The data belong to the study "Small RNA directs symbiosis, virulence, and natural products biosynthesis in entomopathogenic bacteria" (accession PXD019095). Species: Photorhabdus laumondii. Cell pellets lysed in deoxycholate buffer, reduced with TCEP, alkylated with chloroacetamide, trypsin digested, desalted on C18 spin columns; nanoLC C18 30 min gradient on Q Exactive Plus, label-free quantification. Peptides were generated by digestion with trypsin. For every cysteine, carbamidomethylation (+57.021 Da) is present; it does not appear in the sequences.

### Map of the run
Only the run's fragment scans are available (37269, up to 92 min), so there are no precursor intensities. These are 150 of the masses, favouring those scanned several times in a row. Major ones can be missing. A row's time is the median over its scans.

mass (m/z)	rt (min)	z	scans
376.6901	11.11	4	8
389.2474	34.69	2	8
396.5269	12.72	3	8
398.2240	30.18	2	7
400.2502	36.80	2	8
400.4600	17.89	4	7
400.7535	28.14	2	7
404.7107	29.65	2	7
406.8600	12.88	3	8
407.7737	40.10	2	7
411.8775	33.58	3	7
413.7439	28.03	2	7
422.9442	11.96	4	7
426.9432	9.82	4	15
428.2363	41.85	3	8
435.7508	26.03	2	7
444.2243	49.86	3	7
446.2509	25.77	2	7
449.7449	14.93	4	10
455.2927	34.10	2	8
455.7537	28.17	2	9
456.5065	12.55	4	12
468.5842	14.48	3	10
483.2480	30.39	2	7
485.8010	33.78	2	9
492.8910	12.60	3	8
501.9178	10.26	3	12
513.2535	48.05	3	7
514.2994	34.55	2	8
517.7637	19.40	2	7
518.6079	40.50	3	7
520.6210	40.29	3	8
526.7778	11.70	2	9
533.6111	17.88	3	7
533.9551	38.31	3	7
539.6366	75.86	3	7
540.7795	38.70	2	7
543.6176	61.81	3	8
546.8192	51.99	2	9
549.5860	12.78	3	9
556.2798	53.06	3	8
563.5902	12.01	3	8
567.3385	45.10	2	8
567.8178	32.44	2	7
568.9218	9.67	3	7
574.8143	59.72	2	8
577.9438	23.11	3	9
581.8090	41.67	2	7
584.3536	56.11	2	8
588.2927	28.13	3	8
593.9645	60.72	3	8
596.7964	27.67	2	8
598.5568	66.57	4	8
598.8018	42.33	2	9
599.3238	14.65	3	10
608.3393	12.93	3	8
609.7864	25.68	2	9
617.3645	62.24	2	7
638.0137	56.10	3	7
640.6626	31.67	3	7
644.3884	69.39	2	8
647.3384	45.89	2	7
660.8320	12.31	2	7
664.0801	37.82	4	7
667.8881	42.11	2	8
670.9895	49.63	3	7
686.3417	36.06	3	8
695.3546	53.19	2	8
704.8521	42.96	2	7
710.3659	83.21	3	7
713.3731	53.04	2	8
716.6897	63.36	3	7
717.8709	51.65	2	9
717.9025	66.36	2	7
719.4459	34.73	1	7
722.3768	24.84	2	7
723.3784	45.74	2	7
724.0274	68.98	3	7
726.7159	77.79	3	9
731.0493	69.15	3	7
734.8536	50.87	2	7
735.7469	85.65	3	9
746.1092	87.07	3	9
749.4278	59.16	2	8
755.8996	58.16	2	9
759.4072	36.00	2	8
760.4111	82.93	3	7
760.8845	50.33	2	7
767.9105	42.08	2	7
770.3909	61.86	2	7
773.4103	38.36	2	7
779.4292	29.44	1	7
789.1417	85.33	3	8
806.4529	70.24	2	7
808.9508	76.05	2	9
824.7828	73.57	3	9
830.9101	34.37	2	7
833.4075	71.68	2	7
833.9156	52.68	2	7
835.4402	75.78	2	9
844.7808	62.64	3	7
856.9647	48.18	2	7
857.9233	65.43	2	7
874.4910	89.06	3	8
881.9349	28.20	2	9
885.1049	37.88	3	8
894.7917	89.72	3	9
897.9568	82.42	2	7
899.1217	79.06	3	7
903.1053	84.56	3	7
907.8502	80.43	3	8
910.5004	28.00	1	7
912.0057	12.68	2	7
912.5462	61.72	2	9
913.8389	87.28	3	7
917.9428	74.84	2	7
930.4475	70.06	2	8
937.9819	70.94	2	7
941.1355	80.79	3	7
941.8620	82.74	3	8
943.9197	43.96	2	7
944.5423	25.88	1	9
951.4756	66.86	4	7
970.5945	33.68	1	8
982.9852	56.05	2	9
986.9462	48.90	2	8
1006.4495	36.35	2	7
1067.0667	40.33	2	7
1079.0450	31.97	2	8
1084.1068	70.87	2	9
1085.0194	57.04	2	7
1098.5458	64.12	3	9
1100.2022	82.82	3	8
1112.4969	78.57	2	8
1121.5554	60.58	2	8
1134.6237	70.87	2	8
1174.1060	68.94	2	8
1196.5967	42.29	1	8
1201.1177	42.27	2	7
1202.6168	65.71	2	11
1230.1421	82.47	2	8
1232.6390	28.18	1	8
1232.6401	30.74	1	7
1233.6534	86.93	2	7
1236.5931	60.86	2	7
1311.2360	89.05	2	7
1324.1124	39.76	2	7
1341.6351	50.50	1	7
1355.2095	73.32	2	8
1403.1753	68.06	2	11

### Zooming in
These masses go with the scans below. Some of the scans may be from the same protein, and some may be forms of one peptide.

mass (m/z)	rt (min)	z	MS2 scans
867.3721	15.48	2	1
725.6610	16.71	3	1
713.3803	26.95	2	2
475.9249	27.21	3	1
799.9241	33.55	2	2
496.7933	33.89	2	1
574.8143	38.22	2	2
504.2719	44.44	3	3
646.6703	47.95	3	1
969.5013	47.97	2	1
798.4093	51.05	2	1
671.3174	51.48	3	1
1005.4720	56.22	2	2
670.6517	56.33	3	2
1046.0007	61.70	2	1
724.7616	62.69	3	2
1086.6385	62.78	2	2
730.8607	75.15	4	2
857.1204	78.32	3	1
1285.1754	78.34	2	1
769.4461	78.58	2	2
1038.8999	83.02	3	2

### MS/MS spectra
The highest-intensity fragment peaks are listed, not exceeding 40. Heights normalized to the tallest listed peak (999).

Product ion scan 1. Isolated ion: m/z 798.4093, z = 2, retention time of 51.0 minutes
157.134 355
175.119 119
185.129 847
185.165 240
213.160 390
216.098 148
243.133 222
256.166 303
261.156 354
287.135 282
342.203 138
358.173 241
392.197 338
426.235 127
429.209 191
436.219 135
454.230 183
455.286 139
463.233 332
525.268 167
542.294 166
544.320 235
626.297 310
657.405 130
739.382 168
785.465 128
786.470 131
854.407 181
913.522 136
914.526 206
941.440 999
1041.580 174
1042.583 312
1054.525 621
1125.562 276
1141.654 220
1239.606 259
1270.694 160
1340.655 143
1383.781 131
Rank 1: IAATNAISDIYAMGGK
P(correct): 99%
From: Selenide, water dikinase (selD, Q7N406)
Peak annotations:
261.156: y3
392.197: y4
463.233: y5
626.297: y6
739.382: y7
854.407: y8
941.440: y9
1054.525: y10
1125.562: y11
1239.606: y12
1340.655: y13
185.129: b2
256.166: b3
542.294: b6
454.230: b5-NH3
525.268: b6-NH3
157.134: a2
216.098: internal-TN
287.135: internal-ATN
358.173: internal-AATN

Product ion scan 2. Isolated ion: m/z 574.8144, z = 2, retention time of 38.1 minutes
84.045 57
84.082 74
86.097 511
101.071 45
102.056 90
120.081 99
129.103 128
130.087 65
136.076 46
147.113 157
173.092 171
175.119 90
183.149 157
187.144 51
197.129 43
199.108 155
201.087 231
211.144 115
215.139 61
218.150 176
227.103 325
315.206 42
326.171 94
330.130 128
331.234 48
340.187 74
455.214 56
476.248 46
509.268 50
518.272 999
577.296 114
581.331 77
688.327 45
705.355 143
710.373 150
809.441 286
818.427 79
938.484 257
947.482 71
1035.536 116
Rank 1: LPEVESYIAK
P(correct): 99%
From: Selenide, water dikinase (selD, Q7N406)
Peak annotations:
147.113: y1
218.150: y2
331.234: y3
581.331: y5
710.373: y6
809.441: y7
938.484: y8
1035.536: y9
518.272: y9^2+
211.144: b2
340.187: b3
129.103: y1-H2O
130.087: y1-NH3
509.268: y9-H2O^2+
183.149: a2
199.108: internal-PE-CO
227.103: internal-PE
326.171: internal-PEV
455.214: internal-PEVE
84.045: E-H2O immonium
84.082: K-NH3 immonium
86.097: L/I immonium
102.056: E immonium
136.076: Y immonium

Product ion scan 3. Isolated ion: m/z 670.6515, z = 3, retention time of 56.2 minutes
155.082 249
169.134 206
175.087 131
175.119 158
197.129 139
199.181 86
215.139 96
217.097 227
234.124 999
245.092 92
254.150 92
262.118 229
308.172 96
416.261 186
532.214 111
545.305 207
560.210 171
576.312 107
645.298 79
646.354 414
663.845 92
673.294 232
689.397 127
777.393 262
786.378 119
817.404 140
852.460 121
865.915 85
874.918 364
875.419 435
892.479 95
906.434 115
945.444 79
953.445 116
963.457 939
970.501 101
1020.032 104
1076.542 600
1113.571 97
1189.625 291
Rank 1: NFDSYGHLIGEMTELQR
P(correct): 99%
From: Selenide, water dikinase (selD, Q7N406)
Peak annotations:
175.119: y1
416.261: y3
545.305: y4
646.354: y5
777.393: y6
906.434: y7
963.457: y8
1076.542: y9
1189.625: y10
663.845: y11^2+
817.404: y14^2+
874.918: y15^2+
262.118: b2
945.444: y8-H2O
865.915: y15-H2O^2+
245.092: b2-NH3
234.124: a2
308.172: internal-GHL
875.419: y15^2+ isotope

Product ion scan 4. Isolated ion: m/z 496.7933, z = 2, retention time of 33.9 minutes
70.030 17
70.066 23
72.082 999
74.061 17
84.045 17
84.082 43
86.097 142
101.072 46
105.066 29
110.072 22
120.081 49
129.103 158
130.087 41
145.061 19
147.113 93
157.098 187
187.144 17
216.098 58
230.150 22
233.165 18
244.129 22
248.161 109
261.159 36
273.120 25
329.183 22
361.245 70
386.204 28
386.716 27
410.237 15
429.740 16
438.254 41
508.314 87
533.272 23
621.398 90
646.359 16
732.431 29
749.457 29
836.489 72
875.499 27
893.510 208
Rank 1: VGSQLFLTK
P(correct): 99%
From: Selenide, water dikinase (selD, Q7N406)
Peak annotations:
147.113: y1
248.161: y2
361.245: y3
508.314: y4
621.398: y5
749.457: y6
836.489: y7
893.510: y8
157.098: b2
244.129: b3
130.087: y1-NH3
230.150: y2-H2O
732.431: y6-NH3
410.237: y7-NH3^2+
875.499: y8-H2O
438.254: y8-H2O^2+
129.103: a2
145.061: internal-GS
216.098: internal-SQ
233.165: internal-LF-CO
261.159: internal-LF
273.120: internal-GSQ
329.183: internal-SQL
386.204: internal-GSQL
72.082: V immonium
74.061: T immonium
84.045: Q-NH3 immonium
84.082: K-NH3 immonium
86.097: L/I immonium
101.072: Q immonium
120.081: F immonium

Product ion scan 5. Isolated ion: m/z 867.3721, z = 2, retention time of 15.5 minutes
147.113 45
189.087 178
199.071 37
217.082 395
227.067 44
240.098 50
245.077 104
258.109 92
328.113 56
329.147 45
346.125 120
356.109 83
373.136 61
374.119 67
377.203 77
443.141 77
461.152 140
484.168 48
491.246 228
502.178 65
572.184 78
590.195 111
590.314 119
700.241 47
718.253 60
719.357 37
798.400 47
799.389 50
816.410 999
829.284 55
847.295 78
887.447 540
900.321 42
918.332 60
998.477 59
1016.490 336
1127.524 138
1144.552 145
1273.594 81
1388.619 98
Rank 1: SEEDEQEAPEVNTEK
P(correct): 99%
From: Sec-independent protein translocase protein TatC (tatC, A0A6L9JMZ1)
Peak annotations:
147.113: y1
377.203: y3
491.246: y4
590.314: y5
719.357: y6
816.410: y7
887.447: y8
1016.490: y9
1144.552: y10
1273.594: y11
1388.619: y12
217.082: b2
346.125: b3
461.152: b4
590.195: b5
718.253: b6
847.295: b7
918.332: b8
798.400: y7-H2O
799.389: y7-NH3
998.477: y9-H2O
1127.524: y10-NH3
199.071: b2-H2O
328.113: b3-H2O
443.141: b4-H2O
572.184: b5-H2O
700.241: b6-H2O
829.284: b7-H2O
900.321: b8-H2O
189.087: a2
227.067: internal-ED-H2O
240.098: internal-EQ-H2O
245.077: internal-ED
258.109: internal-EQ
329.147: internal-QEA
356.109: internal-EED-H2O
373.136: internal-DEQ
374.119: internal-EED
502.178: internal-EDEQ

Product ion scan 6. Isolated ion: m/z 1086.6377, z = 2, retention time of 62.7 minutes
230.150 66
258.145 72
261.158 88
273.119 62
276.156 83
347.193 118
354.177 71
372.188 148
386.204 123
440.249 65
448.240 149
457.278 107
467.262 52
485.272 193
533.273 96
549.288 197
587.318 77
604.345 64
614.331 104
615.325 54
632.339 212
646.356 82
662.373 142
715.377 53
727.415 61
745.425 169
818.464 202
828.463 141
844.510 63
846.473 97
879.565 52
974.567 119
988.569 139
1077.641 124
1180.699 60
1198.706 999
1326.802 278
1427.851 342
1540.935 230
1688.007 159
Relative to scan 4, this peptide measures about 1179.69 Da heavier. Moved by the same mass: scan 4's y1 to 1326.802 (y13 here), y2 to 1427.851 (y14 here), y3 to 1540.935 (y15 here), y4 to 1688.007 (y16 here).
Rank 1: VGSQLFLTKPLGIGVLTTAEK
P(correct): 99%
From: Selenide, water dikinase (selD, Q7N406)
Peak annotations:
276.156: y2
347.193: y3
448.240: y4
549.288: y5
662.373: y6
818.464: y8
988.569: y10
1198.706: y12
1326.802: y13
1427.851: y14
1540.935: y15
1688.007: y16
844.510: y16^2+
372.188: b4
485.272: b5
632.339: b6
745.425: b7
846.473: b8
974.567: b9
258.145: y2-H2O
1180.699: y12-H2O
354.177: b4-H2O
467.262: b5-H2O
614.331: b6-H2O
727.415: b7-H2O
828.463: b8-H2O
457.278: a5
604.345: a6
1077.641: precursor-H2O^2+
230.150: internal-TK
261.158: internal-LF
273.119: internal-GSQ
386.204: internal-GSQL
615.325: b6-H2O isotope

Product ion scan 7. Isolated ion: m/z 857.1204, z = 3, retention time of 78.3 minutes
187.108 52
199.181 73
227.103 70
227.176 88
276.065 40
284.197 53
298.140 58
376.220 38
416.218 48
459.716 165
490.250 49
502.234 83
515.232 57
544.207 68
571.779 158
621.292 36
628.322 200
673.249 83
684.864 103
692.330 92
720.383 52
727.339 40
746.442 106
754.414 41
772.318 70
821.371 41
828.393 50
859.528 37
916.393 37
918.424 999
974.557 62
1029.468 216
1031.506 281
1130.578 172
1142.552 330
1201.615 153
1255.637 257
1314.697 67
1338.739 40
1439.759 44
Rank 1: LLCDPQTSGGLLLAVLPEAMDEVK
P(correct): 90%
From: Selenide, water dikinase (selD, Q7N406)
Peak annotations:
490.250: y4
621.292: y5
692.330: y6
821.371: y7
918.424: y8
459.716: y8^2+
1031.506: y9
1130.578: y10
1201.615: y11
1314.697: y12
227.176: b2
502.234: b4
727.339: b6
828.393: b7
1029.468: b10
1142.552: b11
1255.637: b12
1439.759: b14
199.181: a2
227.103: internal-PE
276.065: internal-CD
284.197: internal-GLL
298.140: internal-PEA
544.207: internal-PEAMD
673.249: internal-PEAMDE

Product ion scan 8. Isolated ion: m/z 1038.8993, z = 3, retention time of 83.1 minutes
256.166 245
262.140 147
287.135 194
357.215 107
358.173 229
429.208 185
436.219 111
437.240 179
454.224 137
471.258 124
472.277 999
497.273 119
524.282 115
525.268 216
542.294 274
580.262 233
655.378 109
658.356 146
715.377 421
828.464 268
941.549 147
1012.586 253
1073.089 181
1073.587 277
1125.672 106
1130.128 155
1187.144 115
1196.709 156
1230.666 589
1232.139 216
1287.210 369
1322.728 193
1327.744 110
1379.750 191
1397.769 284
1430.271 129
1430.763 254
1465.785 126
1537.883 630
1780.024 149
Against scan 1, this peptide measures about 1518.87 Da heavier. The peaks in common include that scan's b3 and b6. Moved by the same mass: scan 1's y3 to 1780.024 (y17 here).
Rank 1: IAATNAISDIYAMGGKPIMAIAILGWPIDK
P(correct): 99%
From: Selenide, water dikinase (selD, Q7N406)
Peak annotations:
262.140: y2
472.277: y4
658.356: y5
715.377: y6
828.464: y7
941.549: y8
1012.586: y9
1125.672: y10
1196.709: y11
1327.744: y12
1537.883: y14
1780.024: y17
1073.089: y20^2+
1187.144: y22^2+
1230.666: y23^2+
1287.210: y24^2+
1322.728: y25^2+
1379.750: y26^2+
1430.271: y27^2+
1465.785: y28^2+
256.166: b3
357.215: b4
471.258: b5
542.294: b6
655.378: b7
524.282: b6-H2O
525.268: b6-NH3
287.135: internal-ATN
358.173: internal-AATN
1073.587: y20^2+ isotope
1430.763: y27^2+ isotope

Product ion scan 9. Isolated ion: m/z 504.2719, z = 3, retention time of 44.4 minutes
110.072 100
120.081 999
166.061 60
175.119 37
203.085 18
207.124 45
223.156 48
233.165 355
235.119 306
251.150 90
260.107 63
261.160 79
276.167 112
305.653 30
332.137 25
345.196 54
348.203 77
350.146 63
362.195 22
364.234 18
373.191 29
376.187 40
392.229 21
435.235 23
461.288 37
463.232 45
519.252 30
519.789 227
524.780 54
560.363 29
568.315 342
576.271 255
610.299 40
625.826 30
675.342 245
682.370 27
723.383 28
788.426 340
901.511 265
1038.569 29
Rank 1: FLDPHLLVGNETR
P(correct): 99%
From: Selenide, water dikinase (selD, Q7N406)
Peak annotations:
175.119: y1
276.167: y2
519.252: y4
576.271: y5
675.342: y6
788.426: y7
901.511: y8
1038.569: y9
519.789: y9^2+
568.315: y10^2+
625.826: y11^2+
682.370: y12^2+
261.160: b2
376.187: b3
610.299: b5
305.653: b5^2+
723.383: b6
362.195: b6^2+
233.165: a2
207.124: internal-PH-CO
223.156: internal-HL-CO
235.119: internal-PH
251.150: internal-HL
348.203: internal-PHL
350.146: internal-DPH
364.234: internal-HLL
461.288: internal-PHLL
463.232: internal-LDPH
560.363: internal-PHLLV
110.072: H immonium
120.081: F immonium

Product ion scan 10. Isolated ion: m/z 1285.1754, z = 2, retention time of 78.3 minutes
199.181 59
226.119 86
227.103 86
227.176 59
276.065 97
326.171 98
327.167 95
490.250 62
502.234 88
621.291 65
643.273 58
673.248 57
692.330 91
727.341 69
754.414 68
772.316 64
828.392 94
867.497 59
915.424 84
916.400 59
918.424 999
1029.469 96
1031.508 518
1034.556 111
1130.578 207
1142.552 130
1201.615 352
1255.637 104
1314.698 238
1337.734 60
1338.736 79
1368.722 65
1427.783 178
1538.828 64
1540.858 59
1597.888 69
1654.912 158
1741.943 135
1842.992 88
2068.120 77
Same neutral mass as scan 7, in a different charge state and at about the same time. Recurring here: scan 7's y4, y5, y6, y8, y9, y10, y11 and y12.
Rank 1: LLCDPQTSGGLLLAVLPEAMDEVK
P(correct): 90%
From: Selenide, water dikinase (selD, Q7N406)
Peak annotations:
490.250: y4
621.291: y5
692.330: y6
918.424: y8
1031.508: y9
1130.578: y10
1201.615: y11
1314.698: y12
1427.783: y13
1540.858: y14
1597.888: y15
1654.912: y16
1741.943: y17
1842.992: y18
1034.556: y20^2+
227.176: b2
502.234: b4
727.341: b6
828.392: b7
915.424: b8
1029.469: b10
1142.552: b11
1255.637: b12
1368.722: b13
1538.828: b15
199.181: a2
226.119: internal-PQ
227.103: internal-PE
276.065: internal-CD
327.167: internal-PQT
673.248: internal-PEAMDE

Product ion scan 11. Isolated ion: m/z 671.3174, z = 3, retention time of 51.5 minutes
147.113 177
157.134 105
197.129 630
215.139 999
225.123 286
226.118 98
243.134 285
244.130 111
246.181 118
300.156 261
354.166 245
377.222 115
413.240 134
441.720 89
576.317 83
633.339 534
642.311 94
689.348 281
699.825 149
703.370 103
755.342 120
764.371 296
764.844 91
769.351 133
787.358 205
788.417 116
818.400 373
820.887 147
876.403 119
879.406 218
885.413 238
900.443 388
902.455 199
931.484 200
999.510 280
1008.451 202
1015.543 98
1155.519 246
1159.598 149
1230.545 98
Rank 1: unassigned

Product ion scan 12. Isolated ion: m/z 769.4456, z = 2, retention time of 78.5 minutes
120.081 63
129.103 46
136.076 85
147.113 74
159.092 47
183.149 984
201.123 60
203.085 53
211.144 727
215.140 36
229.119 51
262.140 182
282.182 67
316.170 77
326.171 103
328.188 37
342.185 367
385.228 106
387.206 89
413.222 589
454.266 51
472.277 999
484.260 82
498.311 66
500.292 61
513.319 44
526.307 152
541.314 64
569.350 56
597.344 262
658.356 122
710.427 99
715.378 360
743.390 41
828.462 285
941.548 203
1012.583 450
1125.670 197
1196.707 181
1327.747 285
Compared with scan 8, the neutral mass is about 1576.80 Da lighter. Shared peaks include that scan's y5, y6, y7, y8, y9, y10, y11 and y12.
Rank 1: PIMAIAILGWPIDK
P(correct): 99%
From: Selenide, water dikinase (selD, Q7N406)
Peak annotations:
147.113: y1
262.140: y2
472.277: y4
658.356: y5
715.378: y6
828.462: y7
941.548: y8
1012.583: y9
1125.670: y10
1196.707: y11
1327.747: y12
211.144: b2
342.185: b3
413.222: b4
526.307: b5
597.344: b6
710.427: b7
129.103: y1-H2O
454.266: y4-H2O
183.149: a2
385.228: a4
498.311: a5
569.350: a6
201.123: internal-ID-CO
203.085: internal-MA
229.119: internal-ID
316.170: internal-IMA
326.171: internal-PID
387.206: internal-MAIA
159.092: W immonium

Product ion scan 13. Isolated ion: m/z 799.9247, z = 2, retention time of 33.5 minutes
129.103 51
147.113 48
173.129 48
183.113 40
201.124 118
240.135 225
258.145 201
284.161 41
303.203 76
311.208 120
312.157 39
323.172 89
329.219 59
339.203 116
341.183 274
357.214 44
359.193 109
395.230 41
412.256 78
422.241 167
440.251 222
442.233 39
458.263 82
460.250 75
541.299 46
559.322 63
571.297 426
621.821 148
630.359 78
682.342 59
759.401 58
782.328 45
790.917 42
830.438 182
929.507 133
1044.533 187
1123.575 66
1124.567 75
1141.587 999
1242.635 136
Rank 1: unknown
Several fragments fit a peptide of similar m/z: VGTVTPNVAEAVQNAK, charge 2, m/z 799.43; its peaks: y1 147.113, b3 258.145, b4 357.214, b5 458.263, y4 460.250, y5 559.322, y6 630.359, y7 759.401, y8 830.438, y9 929.507

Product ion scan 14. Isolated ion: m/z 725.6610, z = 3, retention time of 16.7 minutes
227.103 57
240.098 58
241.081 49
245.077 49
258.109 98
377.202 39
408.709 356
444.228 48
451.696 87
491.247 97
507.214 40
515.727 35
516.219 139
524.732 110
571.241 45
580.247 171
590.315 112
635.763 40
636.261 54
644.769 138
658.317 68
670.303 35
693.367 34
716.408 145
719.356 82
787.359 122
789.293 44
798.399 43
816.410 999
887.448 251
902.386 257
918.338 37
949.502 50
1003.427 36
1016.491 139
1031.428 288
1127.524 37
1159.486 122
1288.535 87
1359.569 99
Against scan 5, this peptide measures about 441.23 Da heavier. Shared peaks include scan 5's y3, y4, y5, y6, y7, y8 and y9. Shifted by that mass: scan 5's b2 to 658.317 (b6 here), b3 to 787.359 (b7 here), b4 to 902.386 (b8 here), b5 to 1031.428 (b9 here), b6 to 1159.486 (b10 here).
Rank 1: LGDRSEEDEQEAPEVNTEK
P(correct): 99%
From: Sec-independent protein translocase protein TatC (tatC, A0A6L9JMZ1)
Peak annotations:
377.202: y3
491.247: y4
590.315: y5
719.356: y6
816.410: y7
408.709: y7^2+
887.448: y8
444.228: y8^2+
1016.491: y9
658.317: b6
787.359: b7
902.386: b8
451.696: b8^2+
1031.428: b9
516.219: b9^2+
1159.486: b10
580.247: b10^2+
1288.535: b11
644.769: b11^2+
1359.569: b12
798.399: y7-H2O
1127.524: y10-NH3
507.214: b9-H2O^2+
571.241: b10-H2O^2+
635.763: b11-H2O^2+
636.261: b11-NH3^2+
1003.427: a9
227.103: internal-PE
240.098: internal-EQ-H2O
245.077: internal-ED
258.109: internal-EQ
670.303: internal-PEVNTE

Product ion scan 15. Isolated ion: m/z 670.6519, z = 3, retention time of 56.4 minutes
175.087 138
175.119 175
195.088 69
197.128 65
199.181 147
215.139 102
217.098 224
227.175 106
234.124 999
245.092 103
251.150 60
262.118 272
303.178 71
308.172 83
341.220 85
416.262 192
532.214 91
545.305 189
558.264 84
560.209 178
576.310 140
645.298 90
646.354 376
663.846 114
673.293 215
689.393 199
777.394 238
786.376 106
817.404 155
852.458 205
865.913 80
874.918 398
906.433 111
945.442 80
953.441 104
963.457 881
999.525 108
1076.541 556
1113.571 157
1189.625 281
Same precursor as scan 3 and at about the same time. Recurring here: that scan's y6, y7, y8, y9, y10, y11^2+, y14^2+ and y15^2+.
Rank 1: NFDSYGHLIGEMTELQR
P(correct): 99%
From: Selenide, water dikinase (selD, Q7N406)
Peak annotations:
175.119: y1
303.178: y2
416.262: y3
545.305: y4
646.354: y5
777.394: y6
906.433: y7
963.457: y8
1076.541: y9
1189.625: y10
663.846: y11^2+
817.404: y14^2+
874.918: y15^2+
262.118: b2
945.442: y8-H2O
865.913: y15-H2O^2+
245.092: b2-NH3
234.124: a2
195.088: internal-GH
199.181: internal-LI-CO
227.175: internal-LI
251.150: internal-HL
308.172: internal-GHL

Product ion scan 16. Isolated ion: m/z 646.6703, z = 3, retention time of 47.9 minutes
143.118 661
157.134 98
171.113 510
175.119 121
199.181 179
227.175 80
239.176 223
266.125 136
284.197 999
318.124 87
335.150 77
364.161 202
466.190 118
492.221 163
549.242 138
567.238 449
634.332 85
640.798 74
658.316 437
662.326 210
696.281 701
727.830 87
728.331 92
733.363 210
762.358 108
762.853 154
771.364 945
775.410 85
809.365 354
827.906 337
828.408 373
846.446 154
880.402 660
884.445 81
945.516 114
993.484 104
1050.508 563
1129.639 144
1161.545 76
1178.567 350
Rank 1: GLLLPEHQGIAIETMCR
P(correct): 99%
From: Selenide, water dikinase (selD, Q7N406)
Peak annotations:
175.119: y1
335.150: y2
466.190: y3
567.238: y4
696.281: y5
809.365: y6
880.402: y7
993.484: y8
1050.508: y9
1178.567: y10
658.316: y11^2+
771.364: y13^2+
827.906: y14^2+
884.445: y15^2+
171.113: b2
284.197: b3
945.516: b9
1129.639: b11
318.124: y2-NH3
1161.545: y10-NH3
762.358: y13-H2O^2+
762.853: y13-NH3^2+
143.118: a2
199.181: internal-LL-CO
227.175: internal-LL
266.125: internal-HQ
364.161: internal-PEH
492.221: internal-PEHQ
549.242: internal-PEHQG
662.326: internal-PEHQGI
828.408: y14^2+ isotope

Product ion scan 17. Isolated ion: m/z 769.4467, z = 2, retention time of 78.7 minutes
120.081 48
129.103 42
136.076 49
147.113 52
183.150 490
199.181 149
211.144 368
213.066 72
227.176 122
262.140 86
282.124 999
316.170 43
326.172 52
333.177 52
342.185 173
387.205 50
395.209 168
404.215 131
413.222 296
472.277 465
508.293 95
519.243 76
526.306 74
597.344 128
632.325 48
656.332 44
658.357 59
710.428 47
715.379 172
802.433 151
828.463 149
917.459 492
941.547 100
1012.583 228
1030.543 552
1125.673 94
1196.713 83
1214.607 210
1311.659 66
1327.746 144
The same precursor as scan 12 and at about the same time. The peaks in common include that scan's y5, y6, y7, y8, y9, y10, y11 and y12.
Rank 1: PIMAIAILGWPIDK
P(correct): 99%
From: Selenide, water dikinase (selD, Q7N406)
Peak annotations:
147.113: y1
262.140: y2
472.277: y4
658.357: y5
715.379: y6
828.463: y7
941.547: y8
1012.583: y9
1125.673: y10
1196.713: y11
1327.746: y12
211.144: b2
342.185: b3
413.222: b4
526.306: b5
597.344: b6
710.428: b7
129.103: y1-H2O
395.209: b4-H2O
508.293: b5-H2O
183.150: a2
199.181: internal-IL-CO
227.176: internal-IL
316.170: internal-IMA
326.172: internal-PID
387.205: internal-MAIA

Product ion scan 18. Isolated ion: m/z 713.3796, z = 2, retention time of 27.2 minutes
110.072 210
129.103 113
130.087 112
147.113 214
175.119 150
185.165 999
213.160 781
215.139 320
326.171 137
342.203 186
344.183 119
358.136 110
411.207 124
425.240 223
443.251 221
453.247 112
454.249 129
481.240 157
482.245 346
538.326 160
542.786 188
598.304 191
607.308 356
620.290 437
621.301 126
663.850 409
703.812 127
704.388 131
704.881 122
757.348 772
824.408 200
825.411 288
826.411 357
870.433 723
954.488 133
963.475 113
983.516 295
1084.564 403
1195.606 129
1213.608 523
Rank 1: VLETILHSEQEK
P(correct): 90%
From: Selenide, water dikinase (selD, Q7N406)
Peak annotations:
147.113: y1
620.290: y5
757.348: y6
870.433: y7
983.516: y8
1084.564: y9
542.786: y9^2+
1213.608: y10
607.308: y10^2+
663.850: y11^2+
213.160: b2
342.203: b3
443.251: b4
129.103: y1-H2O
130.087: y1-NH3
1195.606: y10-H2O
598.304: y10-H2O^2+
425.240: b4-H2O
538.326: b5-H2O
185.165: a2
215.139: internal-TI
326.171: internal-LET-H2O
344.183: internal-LET
110.072: H immonium
621.301: y5 isotope

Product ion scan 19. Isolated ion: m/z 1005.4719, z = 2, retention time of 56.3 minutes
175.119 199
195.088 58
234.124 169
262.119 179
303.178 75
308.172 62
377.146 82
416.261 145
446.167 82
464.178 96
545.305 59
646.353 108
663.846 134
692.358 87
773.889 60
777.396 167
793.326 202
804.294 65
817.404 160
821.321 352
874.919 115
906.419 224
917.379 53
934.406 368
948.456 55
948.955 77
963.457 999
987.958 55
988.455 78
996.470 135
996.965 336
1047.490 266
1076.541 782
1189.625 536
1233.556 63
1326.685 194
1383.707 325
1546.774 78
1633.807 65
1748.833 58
The same neutral mass as scan 3, in a different charge state and at about the same time. The peaks in common include that scan's y5, y6, y8, y9, y10, y11^2+, y14^2+ and y15^2+.
Rank 1: NFDSYGHLIGEMTELQR
P(correct): 99%
From: Selenide, water dikinase (selD, Q7N406)
Peak annotations:
175.119: y1
303.178: y2
416.261: y3
545.305: y4
646.353: y5
777.396: y6
963.457: y8
1076.541: y9
1189.625: y10
1326.685: y11
663.846: y11^2+
1383.707: y12
692.358: y12^2+
1546.774: y13
773.889: y13^2+
1633.807: y14
817.404: y14^2+
1748.833: y15
874.919: y15^2+
948.456: y16^2+
262.119: b2
377.146: b3
464.178: b4
821.321: b7
934.406: b8
1047.490: b9
1233.556: b11
446.167: b4-H2O
804.294: b7-NH3
917.379: b8-NH3
234.124: a2
793.326: a7
906.419: a8
996.470: precursor-H2O^2+
996.965: precursor-NH3^2+
195.088: internal-GH
308.172: internal-GHL
948.955: y16^2+ isotope

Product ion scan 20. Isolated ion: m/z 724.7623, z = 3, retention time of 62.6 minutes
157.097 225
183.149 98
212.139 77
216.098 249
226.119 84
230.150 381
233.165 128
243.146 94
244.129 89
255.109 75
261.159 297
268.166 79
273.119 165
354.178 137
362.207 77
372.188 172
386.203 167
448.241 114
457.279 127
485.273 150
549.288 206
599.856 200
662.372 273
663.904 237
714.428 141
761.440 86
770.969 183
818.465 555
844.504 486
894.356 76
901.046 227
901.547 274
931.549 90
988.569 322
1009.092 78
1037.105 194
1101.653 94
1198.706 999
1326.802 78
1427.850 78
Same neutral mass as scan 6, in a different charge state and at about the same time. The peaks in common include scan 6's y5, y6, y8, y10, y12, y13, y14 and y16^2+.
Rank 1: VGSQLFLTKPLGIGVLTTAEK
P(correct): 99%
From: Selenide, water dikinase (selD, Q7N406)
Peak annotations:
448.241: y4
549.288: y5
662.372: y6
761.440: y7
818.465: y8
931.549: y9
988.569: y10
1101.653: y11
1198.706: y12
599.856: y12^2+
1326.802: y13
663.904: y13^2+
1427.850: y14
714.428: y14^2+
770.969: y15^2+
844.504: y16^2+
901.046: y17^2+
1037.105: y20^2+
157.097: b2
244.129: b3
372.188: b4
485.273: b5
226.119: b3-H2O
354.178: b4-H2O
457.279: a5
212.139: internal-TK-H2O
216.098: internal-SQ
230.150: internal-TK
233.165: internal-LF-CO
255.109: internal-GSQ-H2O
261.159: internal-LF
268.166: internal-PLG
273.119: internal-GSQ
362.207: internal-FLT
386.203: internal-GSQL
901.547: y17^2+ isotope

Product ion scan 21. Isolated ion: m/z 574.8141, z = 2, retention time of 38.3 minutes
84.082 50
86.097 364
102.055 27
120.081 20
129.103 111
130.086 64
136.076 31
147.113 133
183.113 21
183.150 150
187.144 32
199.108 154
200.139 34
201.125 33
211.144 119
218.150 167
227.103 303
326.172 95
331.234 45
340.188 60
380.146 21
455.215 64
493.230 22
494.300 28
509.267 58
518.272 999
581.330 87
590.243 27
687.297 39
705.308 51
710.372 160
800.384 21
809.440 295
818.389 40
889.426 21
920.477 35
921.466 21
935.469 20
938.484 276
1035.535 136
The same precursor as scan 2 and at about the same time. The peaks in common include that scan's y2, y3, y5, y6, y7, y8, y9 and y9^2+.
Rank 1: LPEVESYIAK
P(correct): 99%
From: Selenide, water dikinase (selD, Q7N406)
Peak annotations:
147.113: y1
218.150: y2
331.234: y3
494.300: y4
581.330: y5
710.372: y6
809.440: y7
938.484: y8
1035.535: y9
518.272: y9^2+
211.144: b2
340.188: b3
818.389: b7
129.103: y1-H2O
130.086: y1-NH3
200.139: y2-H2O
201.125: y2-NH3
920.477: y8-H2O
921.466: y8-NH3
509.267: y9-H2O^2+
800.384: b7-H2O
183.150: a2
199.108: internal-PE-CO
227.103: internal-PE
326.172: internal-PEV
380.146: internal-ESY
455.215: internal-PEVE
493.230: internal-ESYI
705.308: internal-PEVESY
84.082: K-NH3 immonium
86.097: L/I immonium
102.055: E immonium
136.076: Y immonium

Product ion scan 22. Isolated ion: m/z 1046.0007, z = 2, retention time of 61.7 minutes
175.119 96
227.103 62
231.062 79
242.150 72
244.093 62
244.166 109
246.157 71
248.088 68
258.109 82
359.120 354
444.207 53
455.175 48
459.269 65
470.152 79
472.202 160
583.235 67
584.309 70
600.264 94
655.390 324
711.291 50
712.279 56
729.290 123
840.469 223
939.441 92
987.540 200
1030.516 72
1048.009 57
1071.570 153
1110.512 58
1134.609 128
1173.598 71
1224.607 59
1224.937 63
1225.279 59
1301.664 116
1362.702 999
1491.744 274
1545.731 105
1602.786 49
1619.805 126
Rank 1: none found

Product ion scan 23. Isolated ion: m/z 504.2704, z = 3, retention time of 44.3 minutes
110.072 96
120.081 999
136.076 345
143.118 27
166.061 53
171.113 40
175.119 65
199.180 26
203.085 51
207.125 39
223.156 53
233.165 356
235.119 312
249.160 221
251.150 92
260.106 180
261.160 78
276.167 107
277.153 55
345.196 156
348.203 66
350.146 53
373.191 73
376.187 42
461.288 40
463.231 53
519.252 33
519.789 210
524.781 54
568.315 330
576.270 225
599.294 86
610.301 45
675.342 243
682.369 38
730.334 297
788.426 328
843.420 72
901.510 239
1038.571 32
The same precursor as scan 9 and at about the same time. Recurring here: scan 9's y5, y6, y7, y8, y9, y9^2+, y10^2+ and y12^2+.
Rank 1: FLDPHLLVGNETR
P(correct): 99%
From: Selenide, water dikinase (selD, Q7N406)
Peak annotations:
175.119: y1
276.167: y2
519.252: y4
576.270: y5
675.342: y6
788.426: y7
901.510: y8
1038.571: y9
519.789: y9^2+
568.315: y10^2+
682.369: y12^2+
261.160: b2
376.187: b3
610.301: b5
233.165: a2
207.125: internal-PH-CO
223.156: internal-HL-CO
235.119: internal-PH
251.150: internal-HL
348.203: internal-PHL
350.146: internal-DPH
461.288: internal-PHLL
463.231: internal-LDPH
110.072: H immonium
120.081: F immonium

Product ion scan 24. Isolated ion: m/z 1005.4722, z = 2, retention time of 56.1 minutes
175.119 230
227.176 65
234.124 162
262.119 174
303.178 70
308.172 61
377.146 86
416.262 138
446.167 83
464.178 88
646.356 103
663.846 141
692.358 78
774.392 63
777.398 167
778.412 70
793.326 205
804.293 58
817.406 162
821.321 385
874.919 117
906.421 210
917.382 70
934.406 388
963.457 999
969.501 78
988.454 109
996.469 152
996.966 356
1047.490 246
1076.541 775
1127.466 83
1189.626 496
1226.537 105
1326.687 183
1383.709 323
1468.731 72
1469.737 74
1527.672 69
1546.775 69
Same precursor as scan 19 and at about the same time. Shared peaks include scan 19's y10, y11, y11^2+, y12, y12^2+, y13, y14^2+ and y15^2+.
Rank 1: NFDSYGHLIGEMTELQR
P(correct): 99%
From: Selenide, water dikinase (selD, Q7N406)
Peak annotations:
175.119: y1
303.178: y2
416.262: y3
646.356: y5
777.398: y6
963.457: y8
1076.541: y9
1189.626: y10
1326.687: y11
663.846: y11^2+
1383.709: y12
692.358: y12^2+
1546.775: y13
817.406: y14^2+
874.919: y15^2+
262.119: b2
377.146: b3
464.178: b4
821.321: b7
934.406: b8
1047.490: b9
446.167: b4-H2O
804.293: b7-NH3
917.382: b8-NH3
234.124: a2
793.326: a7
906.421: a8
996.469: precursor-H2O^2+
996.966: precursor-NH3^2+
227.176: internal-LI
308.172: internal-GHL
778.412: y6 isotope

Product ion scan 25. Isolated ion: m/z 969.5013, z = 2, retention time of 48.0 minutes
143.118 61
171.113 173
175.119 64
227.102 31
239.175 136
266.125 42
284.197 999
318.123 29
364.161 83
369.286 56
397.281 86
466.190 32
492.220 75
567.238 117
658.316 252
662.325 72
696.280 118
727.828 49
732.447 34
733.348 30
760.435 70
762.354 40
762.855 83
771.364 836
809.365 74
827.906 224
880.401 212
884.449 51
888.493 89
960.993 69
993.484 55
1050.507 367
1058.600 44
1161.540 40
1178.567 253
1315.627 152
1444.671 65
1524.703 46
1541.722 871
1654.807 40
Same neutral mass as scan 16, at another charge and at about the same time. Recurring here: that scan's y7, y8, y9, y10, y11^2+, y13^2+, y14^2+ and y15^2+.
Rank 1: GLLLPEHQGIAIETMCR
P(correct): 99%
From: Selenide, water dikinase (selD, Q7N406)
Peak annotations:
175.119: y1
466.190: y3
567.238: y4
696.280: y5
809.365: y6
880.401: y7
993.484: y8
1050.507: y9
1178.567: y10
1315.627: y11
658.316: y11^2+
1444.671: y12
1541.722: y13
771.364: y13^2+
1654.807: y14
827.906: y14^2+
884.449: y15^2+
171.113: b2
284.197: b3
397.281: b4
760.435: b7
888.493: b8
1058.600: b10
318.123: y2-NH3
1161.540: y10-NH3
1524.703: y13-NH3
762.354: y13-H2O^2+
762.855: y13-NH3^2+
143.118: a2
369.286: a4
732.447: a7
960.993: precursor-NH3^2+
227.102: internal-PE
266.125: internal-HQ
364.161: internal-PEH
492.220: internal-PEHQ
662.325: internal-PEHQGI

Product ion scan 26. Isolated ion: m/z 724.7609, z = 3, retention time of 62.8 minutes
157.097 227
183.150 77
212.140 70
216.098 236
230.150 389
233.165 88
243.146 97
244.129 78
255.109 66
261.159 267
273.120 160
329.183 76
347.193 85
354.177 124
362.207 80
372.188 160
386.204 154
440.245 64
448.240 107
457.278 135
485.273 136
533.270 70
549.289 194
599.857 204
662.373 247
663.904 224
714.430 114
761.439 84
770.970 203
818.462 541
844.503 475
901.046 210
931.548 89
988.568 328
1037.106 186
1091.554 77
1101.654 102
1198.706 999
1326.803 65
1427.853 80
The same neutral mass as scan 6, at another charge and at about the same time. The peaks in common include that scan's y5, y6, y8, y10, y12, y13, y14 and y16^2+.
Rank 1: VGSQLFLTKPLGIGVLTTAEK
P(correct): 99%
From: Selenide, water dikinase (selD, Q7N406)
Peak annotations:
347.193: y3
448.240: y4
549.289: y5
662.373: y6
761.439: y7
818.462: y8
931.548: y9
988.568: y10
1101.654: y11
1198.706: y12
599.857: y12^2+
1326.803: y13
663.904: y13^2+
1427.853: y14
714.430: y14^2+
770.970: y15^2+
844.503: y16^2+
901.046: y17^2+
1037.106: y20^2+
157.097: b2
244.129: b3
372.188: b4
485.273: b5
329.183: y3-H2O
354.177: b4-H2O
457.278: a5
212.140: internal-TK-H2O
216.098: internal-SQ
230.150: internal-TK
233.165: internal-LF-CO
255.109: internal-GSQ-H2O
261.159: internal-LF
273.120: internal-GSQ
362.207: internal-FLT
386.204: internal-GSQL

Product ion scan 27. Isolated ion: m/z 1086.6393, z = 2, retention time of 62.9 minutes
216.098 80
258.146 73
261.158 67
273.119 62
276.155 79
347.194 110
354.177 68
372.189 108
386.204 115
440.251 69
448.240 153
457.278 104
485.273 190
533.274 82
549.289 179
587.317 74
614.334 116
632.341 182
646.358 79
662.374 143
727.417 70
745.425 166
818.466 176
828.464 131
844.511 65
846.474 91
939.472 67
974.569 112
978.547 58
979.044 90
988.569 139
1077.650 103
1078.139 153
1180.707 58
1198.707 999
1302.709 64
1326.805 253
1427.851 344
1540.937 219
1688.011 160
Same neutral mass as scan 20, at another charge and at about the same time. Recurring here: that scan's y5, y6, y8, y10, y12, y13, y14 and y16^2+.
Rank 1: VGSQLFLTKPLGIGVLTTAEK
P(correct): 99%
From: Selenide, water dikinase (selD, Q7N406)
Peak annotations:
276.155: y2
347.194: y3
448.240: y4
549.289: y5
662.374: y6
818.466: y8
988.569: y10
1198.707: y12
1326.805: y13
1427.851: y14
1540.937: y15
1688.011: y16
844.511: y16^2+
372.189: b4
485.273: b5
632.341: b6
745.425: b7
846.474: b8
974.569: b9
258.146: y2-H2O
354.177: b4-H2O
614.334: b6-H2O
727.417: b7-H2O
828.464: b8-H2O
457.278: a5
216.098: internal-SQ
261.158: internal-LF
273.119: internal-GSQ
386.204: internal-GSQL

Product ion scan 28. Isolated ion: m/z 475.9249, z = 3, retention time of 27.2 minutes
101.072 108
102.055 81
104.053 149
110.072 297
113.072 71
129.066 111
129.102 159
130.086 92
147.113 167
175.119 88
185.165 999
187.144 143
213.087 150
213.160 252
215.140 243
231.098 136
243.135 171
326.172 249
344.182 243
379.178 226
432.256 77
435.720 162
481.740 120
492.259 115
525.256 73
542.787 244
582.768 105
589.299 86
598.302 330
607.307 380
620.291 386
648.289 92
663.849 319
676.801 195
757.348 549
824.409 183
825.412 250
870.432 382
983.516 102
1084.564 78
The same neutral mass as scan 18, at another charge and at about the same time. The peaks in common include scan 18's y5, y6, y7, y8, y9, y9^2+, y10^2+ and y11^2+.
Rank 1: VLETILHSEQEK
P(correct): 99%
From: Selenide, water dikinase (selD, Q7N406)
Peak annotations:
147.113: y1
620.291: y5
757.348: y6
379.178: y6^2+
870.432: y7
435.720: y7^2+
983.516: y8
492.259: y8^2+
1084.564: y9
542.787: y9^2+
607.307: y10^2+
663.849: y11^2+
213.160: b2
129.102: y1-H2O
130.086: y1-NH3
598.302: y10-H2O^2+
185.165: a2
187.144: internal-TI-CO
213.087: internal-ET-H2O
215.140: internal-TI
231.098: internal-ET
243.135: internal-LE
326.172: internal-LET-H2O
344.182: internal-LET
101.072: Q immonium
102.055: E immonium
110.072: H immonium

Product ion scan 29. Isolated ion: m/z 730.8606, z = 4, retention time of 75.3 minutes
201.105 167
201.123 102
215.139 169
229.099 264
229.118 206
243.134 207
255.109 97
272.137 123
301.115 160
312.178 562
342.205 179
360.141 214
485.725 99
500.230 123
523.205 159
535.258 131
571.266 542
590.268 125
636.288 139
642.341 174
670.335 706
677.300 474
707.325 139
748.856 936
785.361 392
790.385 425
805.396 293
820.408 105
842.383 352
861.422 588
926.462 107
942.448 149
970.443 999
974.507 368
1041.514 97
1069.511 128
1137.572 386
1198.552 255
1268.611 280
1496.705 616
Rank 1: no confident match
Several fragments fit a peptide of similar m/z: DRPMAVNGQVEILPMMYLALSYDHR, charge 4, m/z 730.62; its peaks: b2 272.137, y2 312.178, b4 500.230, b5 571.266, y4 590.268, b6 670.335, y5 677.300, y6 790.385, y7 861.422, y8 974.507, y9 1137.572, y10 1268.611, y12 1496.705

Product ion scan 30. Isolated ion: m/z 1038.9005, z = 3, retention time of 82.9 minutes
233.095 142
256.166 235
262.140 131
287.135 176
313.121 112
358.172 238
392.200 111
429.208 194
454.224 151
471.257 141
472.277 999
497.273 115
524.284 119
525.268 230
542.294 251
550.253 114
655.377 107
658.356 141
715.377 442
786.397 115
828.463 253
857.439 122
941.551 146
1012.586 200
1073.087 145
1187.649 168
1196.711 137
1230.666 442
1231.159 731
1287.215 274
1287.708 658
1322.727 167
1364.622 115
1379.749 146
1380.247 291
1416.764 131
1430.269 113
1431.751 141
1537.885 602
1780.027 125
Same precursor as scan 8 and at about the same time. Shared peaks include that scan's y14, y17, y20^2+, y23^2+, y24^2+, y25^2+, y26^2+ and y27^2+.
Rank 1: IAATNAISDIYAMGGKPIMAIAILGWPIDK
P(correct): 99%
From: Selenide, water dikinase (selD, Q7N406)
Peak annotations:
262.140: y2
472.277: y4
658.356: y5
715.377: y6
828.463: y7
941.551: y8
1012.586: y9
1196.711: y11
1537.885: y14
1780.027: y17
1073.087: y20^2+
1230.666: y23^2+
1287.215: y24^2+
1322.727: y25^2+
1379.749: y26^2+
1430.269: y27^2+
256.166: b3
471.257: b5
542.294: b6
655.377: b7
857.439: b9
454.224: b5-NH3
524.284: b6-H2O
525.268: b6-NH3
287.135: internal-ATN
358.172: internal-AATN
1231.159: y23^2+ isotope
1287.708: y24^2+ isotope
1380.247: y26^2+ isotope

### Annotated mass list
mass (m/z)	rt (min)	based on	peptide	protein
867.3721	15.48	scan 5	SEEDEQEAPEVNTEK	tatC
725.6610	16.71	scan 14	LGDRSEEDEQEAPEVNTEK	tatC
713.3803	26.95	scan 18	VLETILHSEQEK	selD
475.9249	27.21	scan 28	VLETILHSEQEK	selD
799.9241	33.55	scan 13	not assigned	-
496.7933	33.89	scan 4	VGSQLFLTK	selD
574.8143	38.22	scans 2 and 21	LPEVESYIAK	selD
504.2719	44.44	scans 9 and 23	FLDPHLLVGNETR	selD
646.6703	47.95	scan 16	GLLLPEHQGIAIETMCR	selD
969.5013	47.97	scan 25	GLLLPEHQGIAIETMCR	selD
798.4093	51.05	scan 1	IAATNAISDIYAMGGK	selD
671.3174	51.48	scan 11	not assigned	-
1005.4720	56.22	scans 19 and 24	NFDSYGHLIGEMTELQR	selD
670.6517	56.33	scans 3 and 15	NFDSYGHLIGEMTELQR	selD
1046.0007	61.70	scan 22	not assigned	-
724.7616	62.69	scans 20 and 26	VGSQLFLTKPLGIGVLTTAEK	selD
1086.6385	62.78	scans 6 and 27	VGSQLFLTKPLGIGVLTTAEK	selD
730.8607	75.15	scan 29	not assigned	-
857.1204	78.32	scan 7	LLCDPQTSGGLLLAVLPEAMDEVK	selD
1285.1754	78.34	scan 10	LLCDPQTSGGLLLAVLPEAMDEVK	selD
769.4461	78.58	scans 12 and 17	PIMAIAILGWPIDK	selD
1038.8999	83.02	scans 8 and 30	IAATNAISDIYAMGGKPIMAIAILGWPIDK	selD

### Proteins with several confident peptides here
- Scans 1, 2, 3, 4, 6, 7, 8, 9, 10, 12, 15, 16, 17, 18, 19, 20, 21, 23, 24, 25, 26, 27, 28 and 30: 11 peptides of Selenide, water dikinase (selD, Q7N406). These scans cover residues 24-48, 82-111, 169-189, 191-207, 257-266, 276-292 and 294-317 of its 347 residues.
- Scans 5 and 14: 2 peptides of Sec-independent protein translocase protein TatC (tatC, A0A6L9JMZ1). These scans cover residues 242-260 of its 260 residues.